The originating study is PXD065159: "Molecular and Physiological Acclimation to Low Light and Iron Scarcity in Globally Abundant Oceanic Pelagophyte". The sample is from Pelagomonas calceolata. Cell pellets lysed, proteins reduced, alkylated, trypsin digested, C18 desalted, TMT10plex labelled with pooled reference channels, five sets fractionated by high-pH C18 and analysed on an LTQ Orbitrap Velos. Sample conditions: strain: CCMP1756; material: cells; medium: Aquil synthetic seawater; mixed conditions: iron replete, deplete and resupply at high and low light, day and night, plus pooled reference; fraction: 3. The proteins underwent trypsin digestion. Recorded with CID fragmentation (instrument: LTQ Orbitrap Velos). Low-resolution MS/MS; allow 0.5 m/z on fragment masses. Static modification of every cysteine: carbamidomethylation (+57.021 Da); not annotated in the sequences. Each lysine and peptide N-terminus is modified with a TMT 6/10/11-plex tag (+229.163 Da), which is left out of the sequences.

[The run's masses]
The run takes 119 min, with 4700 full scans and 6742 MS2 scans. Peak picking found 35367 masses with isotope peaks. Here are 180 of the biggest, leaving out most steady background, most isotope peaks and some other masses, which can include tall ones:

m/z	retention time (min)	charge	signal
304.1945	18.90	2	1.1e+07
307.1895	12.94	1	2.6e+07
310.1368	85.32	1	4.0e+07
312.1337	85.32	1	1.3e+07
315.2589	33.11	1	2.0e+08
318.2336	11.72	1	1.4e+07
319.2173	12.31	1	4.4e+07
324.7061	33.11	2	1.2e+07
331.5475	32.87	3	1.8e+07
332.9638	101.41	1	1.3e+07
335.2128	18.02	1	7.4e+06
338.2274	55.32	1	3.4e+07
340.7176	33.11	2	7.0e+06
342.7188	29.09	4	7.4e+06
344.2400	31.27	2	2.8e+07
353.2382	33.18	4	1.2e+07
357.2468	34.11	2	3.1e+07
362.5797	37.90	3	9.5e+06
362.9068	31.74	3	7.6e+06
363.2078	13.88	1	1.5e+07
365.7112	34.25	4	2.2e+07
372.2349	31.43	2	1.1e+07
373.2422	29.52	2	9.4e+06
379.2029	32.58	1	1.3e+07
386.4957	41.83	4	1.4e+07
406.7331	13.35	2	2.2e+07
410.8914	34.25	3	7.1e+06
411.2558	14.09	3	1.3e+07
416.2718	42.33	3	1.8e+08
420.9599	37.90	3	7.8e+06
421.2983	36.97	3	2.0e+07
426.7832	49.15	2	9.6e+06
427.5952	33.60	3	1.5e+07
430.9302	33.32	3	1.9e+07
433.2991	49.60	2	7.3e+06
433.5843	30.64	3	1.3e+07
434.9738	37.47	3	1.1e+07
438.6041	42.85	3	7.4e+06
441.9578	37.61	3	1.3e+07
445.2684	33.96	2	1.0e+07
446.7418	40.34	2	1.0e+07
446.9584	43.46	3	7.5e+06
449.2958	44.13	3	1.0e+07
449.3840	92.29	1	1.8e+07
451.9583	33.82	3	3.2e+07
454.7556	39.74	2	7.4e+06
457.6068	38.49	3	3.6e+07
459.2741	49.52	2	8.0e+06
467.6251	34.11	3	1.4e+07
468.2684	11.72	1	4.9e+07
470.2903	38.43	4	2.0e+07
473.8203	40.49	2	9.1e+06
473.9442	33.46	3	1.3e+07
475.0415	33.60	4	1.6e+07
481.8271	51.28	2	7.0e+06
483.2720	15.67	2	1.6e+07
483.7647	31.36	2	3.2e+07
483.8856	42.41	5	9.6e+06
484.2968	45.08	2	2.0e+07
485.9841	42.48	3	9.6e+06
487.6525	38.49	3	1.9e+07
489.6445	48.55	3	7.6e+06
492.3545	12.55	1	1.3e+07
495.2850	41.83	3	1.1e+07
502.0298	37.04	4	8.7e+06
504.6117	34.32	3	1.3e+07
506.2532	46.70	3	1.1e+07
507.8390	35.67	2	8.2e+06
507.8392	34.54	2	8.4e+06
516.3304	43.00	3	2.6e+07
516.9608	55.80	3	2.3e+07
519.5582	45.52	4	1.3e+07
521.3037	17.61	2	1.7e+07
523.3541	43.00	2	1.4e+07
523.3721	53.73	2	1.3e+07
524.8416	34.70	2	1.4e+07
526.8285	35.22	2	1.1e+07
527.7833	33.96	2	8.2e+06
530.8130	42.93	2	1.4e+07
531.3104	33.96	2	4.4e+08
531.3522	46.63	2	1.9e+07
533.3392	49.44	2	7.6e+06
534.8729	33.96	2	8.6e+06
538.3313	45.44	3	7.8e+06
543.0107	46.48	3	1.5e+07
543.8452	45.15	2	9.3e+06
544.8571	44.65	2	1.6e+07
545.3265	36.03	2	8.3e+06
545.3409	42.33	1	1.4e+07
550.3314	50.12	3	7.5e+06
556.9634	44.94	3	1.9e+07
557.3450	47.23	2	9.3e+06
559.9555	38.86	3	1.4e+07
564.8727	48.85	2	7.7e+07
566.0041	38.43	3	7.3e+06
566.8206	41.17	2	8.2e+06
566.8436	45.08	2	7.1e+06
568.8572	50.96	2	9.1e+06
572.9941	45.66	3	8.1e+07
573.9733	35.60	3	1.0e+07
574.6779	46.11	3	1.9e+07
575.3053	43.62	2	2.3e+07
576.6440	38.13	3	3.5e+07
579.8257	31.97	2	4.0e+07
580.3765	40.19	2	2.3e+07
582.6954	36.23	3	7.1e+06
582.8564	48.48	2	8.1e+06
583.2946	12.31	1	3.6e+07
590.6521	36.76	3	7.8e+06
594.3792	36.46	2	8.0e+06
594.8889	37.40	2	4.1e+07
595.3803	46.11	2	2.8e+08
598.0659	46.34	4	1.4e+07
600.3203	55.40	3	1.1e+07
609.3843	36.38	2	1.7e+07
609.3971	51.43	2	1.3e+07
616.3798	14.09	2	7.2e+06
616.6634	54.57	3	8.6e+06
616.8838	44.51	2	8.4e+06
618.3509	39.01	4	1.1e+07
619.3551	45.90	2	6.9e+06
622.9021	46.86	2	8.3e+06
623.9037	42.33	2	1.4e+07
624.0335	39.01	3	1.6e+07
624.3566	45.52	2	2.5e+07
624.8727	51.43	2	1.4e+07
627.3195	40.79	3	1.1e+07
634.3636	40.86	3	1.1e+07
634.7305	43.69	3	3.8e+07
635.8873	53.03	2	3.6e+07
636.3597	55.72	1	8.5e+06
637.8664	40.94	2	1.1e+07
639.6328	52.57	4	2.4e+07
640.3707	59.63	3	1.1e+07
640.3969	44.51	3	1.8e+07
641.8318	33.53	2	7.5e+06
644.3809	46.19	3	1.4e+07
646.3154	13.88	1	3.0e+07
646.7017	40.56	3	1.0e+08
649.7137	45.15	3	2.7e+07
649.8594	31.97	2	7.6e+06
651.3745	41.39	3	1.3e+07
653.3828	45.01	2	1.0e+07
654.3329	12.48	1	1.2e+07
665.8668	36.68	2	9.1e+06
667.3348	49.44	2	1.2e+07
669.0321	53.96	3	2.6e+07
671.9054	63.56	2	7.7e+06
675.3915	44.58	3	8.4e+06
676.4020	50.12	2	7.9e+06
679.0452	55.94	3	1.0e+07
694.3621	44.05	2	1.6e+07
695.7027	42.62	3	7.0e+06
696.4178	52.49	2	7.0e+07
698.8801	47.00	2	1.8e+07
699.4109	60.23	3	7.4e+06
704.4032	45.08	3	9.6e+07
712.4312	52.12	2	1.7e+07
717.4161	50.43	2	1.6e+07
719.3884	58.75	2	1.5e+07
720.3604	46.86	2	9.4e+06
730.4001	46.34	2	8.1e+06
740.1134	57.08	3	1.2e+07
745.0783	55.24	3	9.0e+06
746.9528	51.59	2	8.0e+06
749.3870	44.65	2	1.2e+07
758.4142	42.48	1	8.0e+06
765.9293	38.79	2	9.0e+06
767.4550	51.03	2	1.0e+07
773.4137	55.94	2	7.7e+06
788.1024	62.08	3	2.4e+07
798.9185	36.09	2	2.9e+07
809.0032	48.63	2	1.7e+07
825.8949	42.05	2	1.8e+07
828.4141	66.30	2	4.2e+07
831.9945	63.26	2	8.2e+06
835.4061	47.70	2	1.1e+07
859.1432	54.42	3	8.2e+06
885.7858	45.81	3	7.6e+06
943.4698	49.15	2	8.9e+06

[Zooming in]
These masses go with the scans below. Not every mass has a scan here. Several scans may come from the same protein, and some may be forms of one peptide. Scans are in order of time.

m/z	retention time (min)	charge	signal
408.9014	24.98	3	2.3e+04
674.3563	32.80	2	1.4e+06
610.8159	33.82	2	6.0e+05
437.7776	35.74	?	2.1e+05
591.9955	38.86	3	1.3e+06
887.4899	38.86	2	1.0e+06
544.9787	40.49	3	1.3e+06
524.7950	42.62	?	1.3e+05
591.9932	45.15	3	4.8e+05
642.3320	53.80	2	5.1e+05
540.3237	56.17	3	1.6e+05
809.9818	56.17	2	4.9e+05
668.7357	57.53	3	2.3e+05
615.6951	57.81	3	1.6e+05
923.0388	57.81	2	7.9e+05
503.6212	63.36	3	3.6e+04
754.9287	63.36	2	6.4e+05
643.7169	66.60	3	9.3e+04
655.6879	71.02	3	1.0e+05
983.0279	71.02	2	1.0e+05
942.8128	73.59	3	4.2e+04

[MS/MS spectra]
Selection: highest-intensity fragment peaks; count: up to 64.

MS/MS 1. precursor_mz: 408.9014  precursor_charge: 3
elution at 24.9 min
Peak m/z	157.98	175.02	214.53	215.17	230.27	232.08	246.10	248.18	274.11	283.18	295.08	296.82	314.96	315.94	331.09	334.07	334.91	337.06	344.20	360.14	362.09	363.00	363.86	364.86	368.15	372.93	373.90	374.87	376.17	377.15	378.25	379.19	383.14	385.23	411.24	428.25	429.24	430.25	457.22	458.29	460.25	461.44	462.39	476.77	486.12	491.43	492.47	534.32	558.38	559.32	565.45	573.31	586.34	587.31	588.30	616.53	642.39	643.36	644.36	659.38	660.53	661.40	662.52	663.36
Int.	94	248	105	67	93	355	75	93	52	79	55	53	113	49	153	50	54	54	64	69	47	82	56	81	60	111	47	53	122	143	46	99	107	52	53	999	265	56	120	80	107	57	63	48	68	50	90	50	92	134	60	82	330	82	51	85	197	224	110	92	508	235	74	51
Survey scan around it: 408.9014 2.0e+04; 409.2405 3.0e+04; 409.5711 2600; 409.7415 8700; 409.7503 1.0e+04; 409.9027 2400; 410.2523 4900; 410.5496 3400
Marked peaks: y1 175.02 | y4^2 214.53 | y5^2 283.18 | y3 or b1 331.09 | y7^2 383.14 | y4 428.25 | y4 M+1 429.24 | b2 460.25 | b3 559.32 | y5 565.45 | b4 660.53 | b4 M+1 661.40
Sequences that fit: {"TEVTHPGVR": "confident"}

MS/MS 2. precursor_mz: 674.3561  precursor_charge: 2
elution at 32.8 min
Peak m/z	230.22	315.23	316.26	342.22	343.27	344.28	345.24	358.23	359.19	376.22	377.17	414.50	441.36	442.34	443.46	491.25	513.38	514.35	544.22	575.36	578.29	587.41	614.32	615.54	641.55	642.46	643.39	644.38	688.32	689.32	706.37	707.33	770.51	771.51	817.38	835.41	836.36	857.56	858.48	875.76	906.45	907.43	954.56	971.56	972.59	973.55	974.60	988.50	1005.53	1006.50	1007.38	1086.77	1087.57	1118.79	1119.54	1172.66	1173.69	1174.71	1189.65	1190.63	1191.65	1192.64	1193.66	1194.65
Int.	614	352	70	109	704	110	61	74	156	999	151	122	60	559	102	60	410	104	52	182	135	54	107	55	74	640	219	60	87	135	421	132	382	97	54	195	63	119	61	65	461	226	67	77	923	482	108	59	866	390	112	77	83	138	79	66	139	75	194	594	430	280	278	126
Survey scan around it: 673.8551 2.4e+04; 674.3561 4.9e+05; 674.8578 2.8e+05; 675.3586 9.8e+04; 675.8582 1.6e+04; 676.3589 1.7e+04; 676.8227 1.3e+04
Marked peaks: a1 315.23 | b1 343.27 | y3-H2O 358.23 | y3-NH3 359.19 | y3 376.22 | y3 M+1 377.17 | a2 414.50 | b2 442.34 | b2 M+1 443.46 | y4 491.25 | b3 513.38 | b3 M+1 514.35 | y5 578.29 | b4 642.46 | b4 M+1 643.39 | y6-H2O 688.32 | y6-NH3 689.32 | y6 706.37 | y6 M+1 707.33 | b5 770.51 | b5 M+1 771.51 | y7-H2O 817.38 | y7 835.41 | y7 M+1 836.36 | b6 857.56 | b6 M+1 858.48 | y8 906.45 | y8 M+1 907.43 | b7-H2O 954.56 | b7 972.59 | b7 M+1 973.55 | y9-NH3 988.50 | y9 1005.53 | y9 M+1 1006.50 | b8 1086.77 | b9 1173.69 | b9 M+1 1174.71
Sequences that fit: {"IVAEQSDNSR": "confident"}

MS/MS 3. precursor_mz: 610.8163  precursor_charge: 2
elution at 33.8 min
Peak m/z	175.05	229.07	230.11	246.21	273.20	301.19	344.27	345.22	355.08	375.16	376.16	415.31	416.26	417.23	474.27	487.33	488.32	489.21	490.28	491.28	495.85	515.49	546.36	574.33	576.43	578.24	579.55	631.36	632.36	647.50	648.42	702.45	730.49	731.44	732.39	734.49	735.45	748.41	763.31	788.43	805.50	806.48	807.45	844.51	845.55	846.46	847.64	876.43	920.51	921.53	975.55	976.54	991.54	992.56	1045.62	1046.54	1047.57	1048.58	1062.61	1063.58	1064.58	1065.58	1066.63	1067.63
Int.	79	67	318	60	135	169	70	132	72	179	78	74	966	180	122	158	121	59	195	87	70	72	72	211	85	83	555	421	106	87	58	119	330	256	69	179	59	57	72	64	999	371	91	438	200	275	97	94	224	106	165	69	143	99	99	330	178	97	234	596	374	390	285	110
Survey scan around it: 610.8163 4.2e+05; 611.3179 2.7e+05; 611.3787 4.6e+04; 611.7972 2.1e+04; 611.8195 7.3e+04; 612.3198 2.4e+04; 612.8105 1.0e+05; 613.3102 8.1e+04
Marked peaks: y1 175.05 | y2 246.21 | a1 273.20 | b1 301.19 | b2 416.26 | b2 M+1 417.23 | y4-NH3 474.27 | b3 487.33 | y4 491.28 | a4 546.36 | b4 574.33 | b5 631.36 | b5 M+1 632.36 | y6 647.50 | a6 702.45 | b6 730.49 | y7 734.49 | y7 M+1 735.45 | y8-NH3 788.43 | y8 805.50 | y8 M+1 806.48 | b7 844.51 | b7 M+1 845.55 | y9 920.51 | y9 M+1 921.53 | b8 975.55 | b8 M+1 976.54 | b9 1046.54 | b9 M+1 1047.57
Sequences that fit: {"ADASGVNMAR": "confident"}

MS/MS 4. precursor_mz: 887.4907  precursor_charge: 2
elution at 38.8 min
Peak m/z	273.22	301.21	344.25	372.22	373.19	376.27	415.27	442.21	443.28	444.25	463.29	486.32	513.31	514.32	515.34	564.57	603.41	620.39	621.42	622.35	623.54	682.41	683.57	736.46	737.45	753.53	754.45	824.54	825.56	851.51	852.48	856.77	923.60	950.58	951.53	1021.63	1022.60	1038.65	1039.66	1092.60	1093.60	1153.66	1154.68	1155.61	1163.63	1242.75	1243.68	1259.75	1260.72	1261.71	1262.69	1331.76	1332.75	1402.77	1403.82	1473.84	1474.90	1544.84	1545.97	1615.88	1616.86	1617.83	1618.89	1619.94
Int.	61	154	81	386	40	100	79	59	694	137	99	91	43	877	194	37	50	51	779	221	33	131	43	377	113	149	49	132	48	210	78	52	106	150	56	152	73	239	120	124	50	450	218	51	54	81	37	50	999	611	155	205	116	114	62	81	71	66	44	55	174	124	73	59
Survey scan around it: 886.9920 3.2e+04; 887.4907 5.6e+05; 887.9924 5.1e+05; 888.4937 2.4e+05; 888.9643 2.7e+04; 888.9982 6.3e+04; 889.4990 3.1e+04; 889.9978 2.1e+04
Marked peaks: a1 273.22 | b1 301.21 | a2 344.25 | b2 372.22 | b2 M+1 373.19 | y1 376.27 | a3 415.27 | b3 443.28 | b3 M+1 444.25 | y2 463.29 | a4 486.32 | b4 514.32 | b4 M+1 515.34 | y3 564.57 | y4-H2O 603.41 | y4 621.42 | y4 M+1 622.35 | b6 682.41 | b6 M+1 683.57 | y5 736.46 | b7 753.53 | b7 M+1 754.45 | b8 824.54 | b8 M+1 825.56 | y6 851.51 | y6 M+1 852.48 | b9 923.60 | y7 950.58 | y7 M+1 951.53 | y8 1021.63 | y8 M+1 1022.60 | b10 1038.65 | b10 M+1 1039.66 | y9 1092.60 | y9 M+1 1093.60 | b11 1153.66 | b11 M+1 1154.68 | y10 1163.63 | y11-H2O 1242.75 | y11 1260.72 | y11 M+1 1261.71 | y12 1331.76 | y12 M+1 1332.75 | y13 1402.77 | y13 M+1 1403.82 | y14 1473.84 | y14 M+1 1474.90
Sequences that fit: {"AAAAPAAAVDDGTSK": "confident"}

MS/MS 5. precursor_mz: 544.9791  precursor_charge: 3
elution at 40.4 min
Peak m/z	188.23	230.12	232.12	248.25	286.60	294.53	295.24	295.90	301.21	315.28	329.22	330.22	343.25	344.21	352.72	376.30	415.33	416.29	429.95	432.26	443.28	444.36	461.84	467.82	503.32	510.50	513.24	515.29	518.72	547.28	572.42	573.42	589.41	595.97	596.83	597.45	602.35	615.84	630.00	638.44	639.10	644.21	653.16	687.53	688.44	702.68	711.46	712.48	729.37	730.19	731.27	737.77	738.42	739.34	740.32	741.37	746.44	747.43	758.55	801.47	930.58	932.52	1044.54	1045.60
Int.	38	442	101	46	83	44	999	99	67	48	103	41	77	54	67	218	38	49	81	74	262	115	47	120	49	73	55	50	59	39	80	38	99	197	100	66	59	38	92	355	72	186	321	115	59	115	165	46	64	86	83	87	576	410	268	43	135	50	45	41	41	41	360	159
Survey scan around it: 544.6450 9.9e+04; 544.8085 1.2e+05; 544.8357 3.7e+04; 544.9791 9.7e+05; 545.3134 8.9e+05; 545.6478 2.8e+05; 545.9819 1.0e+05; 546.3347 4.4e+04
Marked peaks: y3^2 295.24 | a1 301.21 | b1 329.22 | y4^2 352.72 | y1 376.30 | a2 415.33 | b6^2 429.95 | b2 443.28 | y6^2 461.84 | y7^2 518.72 | y8^2 547.28 | y3-NH3 572.42 | y3-NH3 M+1 573.42 | y3 589.41 | y9^2 595.97 | b4 597.45 | y10^2 653.16 | b5 711.46 | b5 M+1 712.48 | b8 1044.54 | b8 M+1 1045.60
Sequences that fit: {"VNPGNFADGRK": "confident"}

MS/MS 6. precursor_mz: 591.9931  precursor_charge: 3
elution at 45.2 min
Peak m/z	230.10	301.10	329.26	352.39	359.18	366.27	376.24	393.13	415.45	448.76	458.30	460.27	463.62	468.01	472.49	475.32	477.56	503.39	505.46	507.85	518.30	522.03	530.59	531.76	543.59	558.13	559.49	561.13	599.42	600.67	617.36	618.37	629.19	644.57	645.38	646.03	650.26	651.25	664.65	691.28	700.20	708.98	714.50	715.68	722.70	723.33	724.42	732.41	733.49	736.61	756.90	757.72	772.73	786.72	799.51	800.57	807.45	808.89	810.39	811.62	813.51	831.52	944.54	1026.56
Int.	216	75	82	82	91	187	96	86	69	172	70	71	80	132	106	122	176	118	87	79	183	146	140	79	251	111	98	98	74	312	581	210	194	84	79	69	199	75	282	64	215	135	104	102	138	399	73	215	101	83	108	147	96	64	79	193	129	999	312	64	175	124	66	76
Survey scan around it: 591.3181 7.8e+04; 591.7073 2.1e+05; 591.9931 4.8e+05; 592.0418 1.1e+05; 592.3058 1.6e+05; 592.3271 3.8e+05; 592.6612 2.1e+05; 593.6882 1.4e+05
Marked peaks: b1 or y3-NH3 359.18 | b4^2 366.27 | y3 376.24 | b2 460.27 | y5 518.30 | b7^2 522.03 | y6-H2O 599.42 | y11^2 600.67 | y6 617.36 | y6 M+1 618.37 | b9^2 629.19 | b10^2 664.65 | b11^2 700.20 | y7 732.41 | y7 M+1 733.49 | b12^2 756.90 | b13^2 800.57 | b5-NH3 or y8-H2O 813.51 | y8 831.52 | y9 944.54 | y10-NH3 1026.56
Sequences that fit: {"ETDRVLVDVAANSR": "confident"}

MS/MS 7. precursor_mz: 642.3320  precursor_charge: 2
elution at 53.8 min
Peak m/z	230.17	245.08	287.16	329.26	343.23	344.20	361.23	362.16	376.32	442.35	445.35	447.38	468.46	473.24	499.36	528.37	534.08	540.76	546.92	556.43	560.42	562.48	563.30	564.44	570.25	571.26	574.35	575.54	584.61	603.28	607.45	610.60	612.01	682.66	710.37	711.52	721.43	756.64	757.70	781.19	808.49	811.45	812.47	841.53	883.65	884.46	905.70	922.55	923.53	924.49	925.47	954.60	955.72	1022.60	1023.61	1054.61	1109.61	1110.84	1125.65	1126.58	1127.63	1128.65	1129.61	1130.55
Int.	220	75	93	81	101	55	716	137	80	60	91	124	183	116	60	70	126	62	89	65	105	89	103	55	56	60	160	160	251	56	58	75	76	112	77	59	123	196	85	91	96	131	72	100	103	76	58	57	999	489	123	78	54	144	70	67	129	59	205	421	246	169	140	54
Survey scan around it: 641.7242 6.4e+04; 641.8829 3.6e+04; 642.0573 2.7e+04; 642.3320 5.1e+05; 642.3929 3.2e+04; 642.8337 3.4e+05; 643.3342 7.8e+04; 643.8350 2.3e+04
Marked peaks: y2-NH3 245.08 | b1 287.16 | y3-H2O 343.23 | y3 361.23 | y3 M+1 362.16 | a2 445.35 | b2 473.24 | y8^2 499.36 | b3-H2O 556.43 | y5 563.30 | b3 574.35 | y6 710.37 | b4 721.43 | b5 808.49 | y7 811.45 | y7 M+1 812.47 | b6 923.53 | b6 M+1 924.49 | b7 1022.60 | b7 M+1 1023.61 | b8 1109.61
Sequences that fit: {"GWTFSDVSR": "confident"}

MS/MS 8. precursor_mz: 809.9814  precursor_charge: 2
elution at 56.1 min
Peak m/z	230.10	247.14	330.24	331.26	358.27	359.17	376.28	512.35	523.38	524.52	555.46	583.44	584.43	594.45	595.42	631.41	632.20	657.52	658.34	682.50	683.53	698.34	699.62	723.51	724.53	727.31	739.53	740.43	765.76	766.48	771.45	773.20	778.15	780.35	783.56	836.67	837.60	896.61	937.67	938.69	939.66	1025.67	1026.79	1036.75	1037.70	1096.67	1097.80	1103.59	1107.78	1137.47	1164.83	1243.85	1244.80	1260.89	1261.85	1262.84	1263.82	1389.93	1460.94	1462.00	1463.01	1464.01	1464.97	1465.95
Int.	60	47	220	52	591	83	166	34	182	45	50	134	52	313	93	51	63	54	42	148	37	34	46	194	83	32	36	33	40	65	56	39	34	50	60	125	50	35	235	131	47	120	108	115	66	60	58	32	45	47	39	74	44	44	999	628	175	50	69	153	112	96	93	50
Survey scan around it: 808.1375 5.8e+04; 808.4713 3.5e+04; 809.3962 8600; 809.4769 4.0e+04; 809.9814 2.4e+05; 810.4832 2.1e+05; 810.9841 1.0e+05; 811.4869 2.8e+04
Marked peaks: a1 330.24 | b1 358.27 | b1 M+1 359.17 | y1 376.28 | b3 512.35 | y2 523.38 | y2 M+1 524.52 | a4 555.46 | b4 583.44 | b4 M+1 584.43 | y3 594.45 | y3 M+1 595.42 | y10^2 631.41 | b5 682.50 | b5 M+1 683.53 | y4 723.51 | y4 M+1 724.53 | b6-NH3 766.48 | b6 783.56 | y5 836.67 | y5 M+1 837.60 | b7 896.61 | y6 937.67 | y6 M+1 938.69 | b8 1025.67 | y7 1036.75 | y7 M+1 1037.70 | b9 1096.67 | y8 1107.78 | y9 1164.83 | y10 1261.85 | y10 M+1 1262.84
Sequences that fit: {"QPGAVTLEAFK": "confident"}

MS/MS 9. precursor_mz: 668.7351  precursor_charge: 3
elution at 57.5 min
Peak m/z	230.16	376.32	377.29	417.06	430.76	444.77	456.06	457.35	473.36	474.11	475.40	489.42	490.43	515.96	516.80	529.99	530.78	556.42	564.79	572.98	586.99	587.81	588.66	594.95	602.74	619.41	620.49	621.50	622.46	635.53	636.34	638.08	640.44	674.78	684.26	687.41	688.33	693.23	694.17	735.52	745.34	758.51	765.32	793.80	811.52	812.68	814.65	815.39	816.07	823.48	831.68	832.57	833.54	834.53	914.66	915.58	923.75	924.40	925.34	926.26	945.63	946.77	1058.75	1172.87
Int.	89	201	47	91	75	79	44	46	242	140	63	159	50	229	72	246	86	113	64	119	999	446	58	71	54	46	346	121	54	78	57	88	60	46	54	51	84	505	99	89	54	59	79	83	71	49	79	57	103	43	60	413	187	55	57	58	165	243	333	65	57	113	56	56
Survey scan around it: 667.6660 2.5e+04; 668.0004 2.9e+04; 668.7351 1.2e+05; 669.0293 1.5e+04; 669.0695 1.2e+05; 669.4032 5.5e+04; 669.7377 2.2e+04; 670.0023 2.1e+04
Marked peaks: y1 376.32 | y1 M+1 377.29 | y5^2 417.06 | b5^2 473.36 | y2 489.42 | y2 M+1 490.43 | b6^2 529.99 | b7^2 586.99 | y3 620.49 | y3 M+1 621.50 | b8^2 635.53 | b9^2 693.23 | y4 735.52 | b10^2 758.51 | y11^2 831.68 | y5 832.57 | y5 M+1 833.54 | b5 945.63 | b6 1058.75 | b7 1172.87
Sequences that fit: {"LKGMGINPDMLK": "confident"}

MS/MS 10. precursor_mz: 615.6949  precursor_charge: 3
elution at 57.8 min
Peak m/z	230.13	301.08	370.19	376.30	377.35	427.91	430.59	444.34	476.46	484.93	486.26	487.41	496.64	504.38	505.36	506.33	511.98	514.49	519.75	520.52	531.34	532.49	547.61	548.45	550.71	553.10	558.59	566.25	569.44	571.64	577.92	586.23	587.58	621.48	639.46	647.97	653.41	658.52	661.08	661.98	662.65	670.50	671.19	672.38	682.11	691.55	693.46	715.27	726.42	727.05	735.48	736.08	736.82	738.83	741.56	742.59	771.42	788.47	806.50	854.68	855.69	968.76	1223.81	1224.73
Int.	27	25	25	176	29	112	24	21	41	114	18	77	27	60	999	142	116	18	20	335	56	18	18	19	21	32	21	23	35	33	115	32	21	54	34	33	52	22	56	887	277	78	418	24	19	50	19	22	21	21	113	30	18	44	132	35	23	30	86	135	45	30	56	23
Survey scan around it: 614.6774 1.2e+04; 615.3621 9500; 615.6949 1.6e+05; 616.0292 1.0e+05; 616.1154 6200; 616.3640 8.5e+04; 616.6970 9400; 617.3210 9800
Marked peaks: y1 376.30 | y1 M+1 377.35 | b6^2 427.91 | b2 444.34 | b7^2 484.93 | y2 505.36 | y2 M+1 506.33 | b8^2 520.52 | b3 531.34 | b3 M+1 532.49 | y8^2 553.10 | b9^2 577.92 | b10^2 621.48 | b11-H2O^2 661.98 | b11^2 671.19 | y4 691.55 | b12-H2O^2 726.42 | b12^2 735.48 | b5 741.56 | b5 M+1 742.59 | y5-H2O 788.47 | y5 806.50 | b6 854.68 | b6 M+1 855.69 | b7 968.76
Sequences that fit: {"LTSPLLNADSVEK": "confident"}

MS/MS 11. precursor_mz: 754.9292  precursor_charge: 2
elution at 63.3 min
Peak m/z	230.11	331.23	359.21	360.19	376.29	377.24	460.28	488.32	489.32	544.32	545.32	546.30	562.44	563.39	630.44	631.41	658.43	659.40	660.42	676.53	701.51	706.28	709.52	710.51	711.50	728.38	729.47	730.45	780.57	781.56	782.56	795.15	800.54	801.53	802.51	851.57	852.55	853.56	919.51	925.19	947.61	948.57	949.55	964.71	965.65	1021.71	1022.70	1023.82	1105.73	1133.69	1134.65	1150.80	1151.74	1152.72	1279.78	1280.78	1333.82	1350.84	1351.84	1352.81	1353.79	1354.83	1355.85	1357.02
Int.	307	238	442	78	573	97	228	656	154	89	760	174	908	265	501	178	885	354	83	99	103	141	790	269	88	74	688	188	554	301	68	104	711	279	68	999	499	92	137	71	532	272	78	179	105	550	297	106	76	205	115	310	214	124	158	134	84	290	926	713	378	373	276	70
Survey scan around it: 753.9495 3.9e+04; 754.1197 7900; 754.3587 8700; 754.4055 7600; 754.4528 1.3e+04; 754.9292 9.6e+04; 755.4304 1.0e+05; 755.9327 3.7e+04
Marked peaks: a1 331.23 | b1 359.21 | b1 M+1 360.19 | y1 376.29 | y1 M+1 377.24 | a2 460.28 | b2 488.32 | b2 M+1 489.32 | y2-H2O 544.32 | b3 545.32 | b3 M+1 546.30 | y2 562.44 | y2 M+1 563.39 | b4 658.43 | b4 M+1 659.40 | a5 701.51 | y3 709.52 | y3 M+1 710.51 | b5 729.47 | b5 M+1 730.45 | y4 780.57 | y4 M+1 781.56 | b6 800.54 | b6 M+1 801.53 | y5 851.57 | y5 M+1 852.55 | b7 947.61 | b7 M+1 948.57 | y6 964.71 | y6 M+1 965.65 | y7 1021.71 | y7 M+1 1022.70 | a8 1105.73 | b8 1133.69 | b8 M+1 1134.65 | y8 1150.80 | y8 M+1 1151.74
Sequences that fit: {"EEGIAAFWK": "confident"}

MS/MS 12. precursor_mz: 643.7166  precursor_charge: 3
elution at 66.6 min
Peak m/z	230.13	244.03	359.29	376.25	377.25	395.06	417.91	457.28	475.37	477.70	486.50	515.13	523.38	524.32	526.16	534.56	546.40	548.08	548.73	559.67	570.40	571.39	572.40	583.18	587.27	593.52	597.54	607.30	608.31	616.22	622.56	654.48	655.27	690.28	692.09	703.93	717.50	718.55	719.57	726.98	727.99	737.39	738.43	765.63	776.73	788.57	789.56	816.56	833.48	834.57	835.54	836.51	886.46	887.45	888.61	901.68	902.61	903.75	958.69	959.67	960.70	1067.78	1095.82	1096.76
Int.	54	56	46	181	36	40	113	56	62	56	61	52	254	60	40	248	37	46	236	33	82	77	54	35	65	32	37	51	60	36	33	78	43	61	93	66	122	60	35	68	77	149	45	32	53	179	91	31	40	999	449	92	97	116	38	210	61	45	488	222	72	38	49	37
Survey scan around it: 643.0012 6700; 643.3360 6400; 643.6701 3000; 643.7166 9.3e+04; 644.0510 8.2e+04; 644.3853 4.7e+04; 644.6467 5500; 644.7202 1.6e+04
Marked peaks: y1 376.25 | y1 M+1 377.25 | y5^2 417.91 | b2 457.28 | y6^2 486.50 | y2 523.38 | y2 M+1 524.32 | b8^2 548.73 | b3 570.40 | y3 622.56 | b10^2 654.48 | b11^2 703.93 | b4 717.50 | b4 M+1 718.55 | y4 737.39 | y4 M+1 738.43 | b5 788.57 | b5 M+1 789.56 | y5-H2O 816.56 | y5 834.57 | y5 M+1 835.54 | b6 901.68 | b6 M+1 902.61 | b7 958.69 | b7 M+1 959.67 | b8 1095.82 | b8 M+1 1096.76
Sequences that fit: {"NILFAIGHPDVFK": "confident"}

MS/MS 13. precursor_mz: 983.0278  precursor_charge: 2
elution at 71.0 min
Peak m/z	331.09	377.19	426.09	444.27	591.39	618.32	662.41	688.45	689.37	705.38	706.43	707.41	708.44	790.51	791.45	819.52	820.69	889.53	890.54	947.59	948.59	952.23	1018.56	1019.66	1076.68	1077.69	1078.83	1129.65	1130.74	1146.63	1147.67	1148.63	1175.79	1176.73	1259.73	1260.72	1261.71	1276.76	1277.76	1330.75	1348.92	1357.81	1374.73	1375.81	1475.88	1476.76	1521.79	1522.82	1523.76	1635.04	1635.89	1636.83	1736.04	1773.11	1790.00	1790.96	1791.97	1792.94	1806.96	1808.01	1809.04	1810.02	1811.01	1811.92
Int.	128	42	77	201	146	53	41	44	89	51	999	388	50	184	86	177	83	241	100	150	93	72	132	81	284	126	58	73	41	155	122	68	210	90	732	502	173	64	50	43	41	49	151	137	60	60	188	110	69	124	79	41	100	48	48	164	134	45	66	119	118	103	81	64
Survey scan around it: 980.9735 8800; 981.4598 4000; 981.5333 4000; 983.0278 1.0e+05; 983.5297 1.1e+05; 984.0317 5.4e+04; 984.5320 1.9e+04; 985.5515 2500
Marked peaks: y3 377.19 | b2 444.27 | b3 591.39 | y5 618.32 | b4-H2O 688.45 | y6 689.37 | b4 706.43 | b4 M+1 707.41 | y7 790.51 | y7 M+1 791.45 | b5 819.52 | b5 M+1 820.69 | y8 889.53 | y8 M+1 890.54 | b6 947.59 | b6 M+1 948.59 | y9 1018.56 | y9 M+1 1019.66 | b7 1076.68 | b7 M+1 1077.69 | y10-NH3 1129.65 | y10-NH3 M+1 1130.74 | y10 1146.63 | y10 M+1 1147.67 | b8 1175.79 | b8 M+1 1176.73 | y11 1259.73 | y11 M+1 1260.72 | b9 1276.76 | b9 M+1 1277.76 | b10-NH3 1330.75 | y12-NH3 1357.81 | y12 1374.73 | y12 M+1 1375.81 | b11 1475.88 | b11 M+1 1476.76 | y13 1521.79 | y13 M+1 1522.82 | y14 1635.04 | y14 M+1 1635.89 | b14-H2O 1773.11 | b14 1790.96 | b14 M+1 1791.97
Sequences that fit: {"TLFDLQEVTAQISDR": "confident"}

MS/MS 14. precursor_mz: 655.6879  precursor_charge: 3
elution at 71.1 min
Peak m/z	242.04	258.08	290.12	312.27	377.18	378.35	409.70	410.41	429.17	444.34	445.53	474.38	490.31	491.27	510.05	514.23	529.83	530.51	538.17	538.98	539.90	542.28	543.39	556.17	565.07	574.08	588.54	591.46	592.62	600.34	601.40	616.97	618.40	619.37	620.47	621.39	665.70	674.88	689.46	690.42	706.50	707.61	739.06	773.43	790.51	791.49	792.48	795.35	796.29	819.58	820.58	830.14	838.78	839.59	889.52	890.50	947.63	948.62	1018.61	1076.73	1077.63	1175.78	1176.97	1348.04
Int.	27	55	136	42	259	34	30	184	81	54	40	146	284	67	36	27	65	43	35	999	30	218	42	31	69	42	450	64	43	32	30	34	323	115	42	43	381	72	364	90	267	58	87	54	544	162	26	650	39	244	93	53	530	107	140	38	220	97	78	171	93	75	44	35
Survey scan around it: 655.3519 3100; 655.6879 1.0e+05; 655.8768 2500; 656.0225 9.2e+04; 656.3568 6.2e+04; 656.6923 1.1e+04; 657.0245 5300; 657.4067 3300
Same neutral mass as scan 13, in a different charge state and at about the same time. The peaks in common include scan 13's b7, b8, y3, y5, y6, y7, y8 and y9.
Marked peaks: y2 290.12 | y3 377.18 | y3 M+1 378.35 | b5^2 410.41 | b2 444.34 | b6^2 474.38 | y4 490.31 | y4 M+1 491.27 | y9^2 510.05 | b7-H2O^2 529.83 | b7^2 538.98 | y10^2 574.08 | b8^2 588.54 | b3 591.46 | y5-H2O 600.34 | y5 618.40 | y5 M+1 619.37 | y11-H2O^2 621.39 | b10-H2O^2 665.70 | y6 689.46 | y6 M+1 690.42 | b4 706.50 | b4 M+1 707.61 | y7-NH3 773.43 | y7 790.51 | y7 M+1 791.49 | b12^2 795.35 | b5 819.58 | b5 M+1 820.58 | b13^2 838.78 | y8 889.52 | y8 M+1 890.50 | b6 947.63 | b6 M+1 948.62 | y9 1018.61 | b7 1076.73 | b7 M+1 1077.63 | b8 1175.78 | b8 M+1 1176.97
Sequences that fit: {"TLFDLQEVTAQISDR": "confident"}

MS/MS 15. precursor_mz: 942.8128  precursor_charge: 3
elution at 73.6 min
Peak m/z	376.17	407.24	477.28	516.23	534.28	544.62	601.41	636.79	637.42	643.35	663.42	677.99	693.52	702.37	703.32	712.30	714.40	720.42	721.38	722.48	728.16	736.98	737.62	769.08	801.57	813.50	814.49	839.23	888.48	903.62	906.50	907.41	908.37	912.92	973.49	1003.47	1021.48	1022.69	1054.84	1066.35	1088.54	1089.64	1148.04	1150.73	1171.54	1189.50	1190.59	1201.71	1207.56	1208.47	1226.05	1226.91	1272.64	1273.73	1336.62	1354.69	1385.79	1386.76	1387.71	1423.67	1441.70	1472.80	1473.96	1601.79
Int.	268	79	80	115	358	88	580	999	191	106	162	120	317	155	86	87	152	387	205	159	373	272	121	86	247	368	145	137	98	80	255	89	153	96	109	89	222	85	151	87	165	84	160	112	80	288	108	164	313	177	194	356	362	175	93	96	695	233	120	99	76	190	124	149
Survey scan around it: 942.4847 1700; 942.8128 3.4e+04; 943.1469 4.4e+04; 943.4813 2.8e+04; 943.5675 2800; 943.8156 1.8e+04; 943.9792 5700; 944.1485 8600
Marked peaks: y1 376.17 | b6^2 407.24 | y2 477.28 | y3 534.28 | b9^2 601.41 | b4 643.35 | y4 663.42 | y11^2 677.99 | b11^2 693.52 | y5-H2O 702.37 | y5-H2O M+1 703.32 | y12-H2O^2 712.30 | b5 714.40 | y5 720.42 | b12-H2O^2 728.16 | b12^2 736.98 | b13-H2O^2 801.57 | b6 or y14^2 813.50 | b14^2 839.23 | y7-H2O 888.48 | b15^2 903.62 | y7 906.50 | y7 M+1 907.41 | b7 973.49 | y8-H2O 1003.47 | y8 1021.48 | b8 1088.54 | b8 M+1 1089.64 | b9 1201.71 | y10 1207.56 | y10 M+1 1208.47 | b22^2 1226.05 | b10 1272.64 | b10 M+1 1273.73 | y11-H2O 1336.62 | y11 1354.69 | b11 1385.79 | b11 M+1 1386.76 | y12-H2O 1423.67 | y12 1441.70 | b12 1472.80 | b12 M+1 1473.96
Sequences that fit: {"ALTQAVCDLALSFGEDGEGEGTK": "confident"}

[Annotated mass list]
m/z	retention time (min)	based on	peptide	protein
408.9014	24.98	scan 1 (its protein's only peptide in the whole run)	TEVTHPGVR	Calmodulin (A0A8J2X4X9) (rests on one peptide)
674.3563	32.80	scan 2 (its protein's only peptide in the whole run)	IVAEQSDNSR	Uncharacterized protein (A0A7S3ZJZ7) (rests on one peptide)
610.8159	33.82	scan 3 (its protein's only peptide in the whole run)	ADASGVNMAR	Mitochondrial pyruvate carrier (A0A8J2WT15) (rests on one peptide)
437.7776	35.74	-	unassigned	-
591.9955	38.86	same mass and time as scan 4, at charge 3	AAAAPAAAVDDGTSK	Uncharacterized protein (A0A7S3ZMA6)
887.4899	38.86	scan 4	AAAAPAAAVDDGTSK	Uncharacterized protein (A0A7S3ZMA6)
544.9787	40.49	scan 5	VNPGNFADGRK	4-hydroxy-3-methylbut-2-en-1-yl diphosphate synthase (A0A7S3ZV25)
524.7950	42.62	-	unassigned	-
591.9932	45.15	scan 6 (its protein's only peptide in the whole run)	ETDRVLVDVAANSR	GOLD domain-containing protein (A0A7S4A743) (rests on one peptide)
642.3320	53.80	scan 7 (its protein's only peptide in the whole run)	GWTFSDVSR	Uncharacterized protein (A0A8J2T2Q4) (rests on one peptide)
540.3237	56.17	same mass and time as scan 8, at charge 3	QPGAVTLEAFK	STI1 domain-containing protein (A0A7S3ZMM0)
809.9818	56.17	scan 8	QPGAVTLEAFK	STI1 domain-containing protein (A0A7S3ZMM0)
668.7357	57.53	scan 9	LKGMGINPDMLK	STI1 domain-containing protein (A0A7S3ZMM0)
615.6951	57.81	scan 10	LTSPLLNADSVEK	Proteasome subunit alpha type (A0A8J2SIG9)
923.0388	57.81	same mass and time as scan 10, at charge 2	LTSPLLNADSVEK	Proteasome subunit alpha type (A0A8J2SIG9)
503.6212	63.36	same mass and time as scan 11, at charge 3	EEGIAAFWK	Mitochondrial carrier protein (A0A7S4E449)
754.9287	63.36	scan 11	EEGIAAFWK	Mitochondrial carrier protein (A0A7S4E449)
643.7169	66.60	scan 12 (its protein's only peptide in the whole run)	NILFAIGHPDVFK	NAC-A/B domain-containing protein (A0A7S3ZZ93) (rests on one peptide)
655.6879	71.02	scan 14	TLFDLQEVTAQISDR	4-hydroxy-3-methylbut-2-en-1-yl diphosphate synthase (A0A7S3ZV25)
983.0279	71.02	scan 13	TLFDLQEVTAQISDR	4-hydroxy-3-methylbut-2-en-1-yl diphosphate synthase (A0A7S3ZV25)
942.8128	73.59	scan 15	ALTQAVCDLALSFGEDGEGEGTK	Proteasome subunit alpha type (A0A8J2SIG9)

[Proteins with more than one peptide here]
- Scans 5, 13 and 14: 2 peptides of 4-hydroxy-3-methylbut-2-en-1-yl diphosphate synthase (PCAL00307_LOCUS10219, A0A7S3ZV25). These scans cover residues 160-170 and 662-676 of its 759 residues.
- Scans 8 and 9: 2 peptides of STI1 domain-containing protein (PCAL00307_LOCUS3128, A0A7S3ZMM0). These scans cover residues 75-86 and 181-191 of its 263 residues.
- Scans 10 and 15: 2 peptides of Proteasome subunit alpha type (PECAL_3P26970, A0A8J2SIG9). These scans cover residues 54-66 and 111-133 of its 246 residues.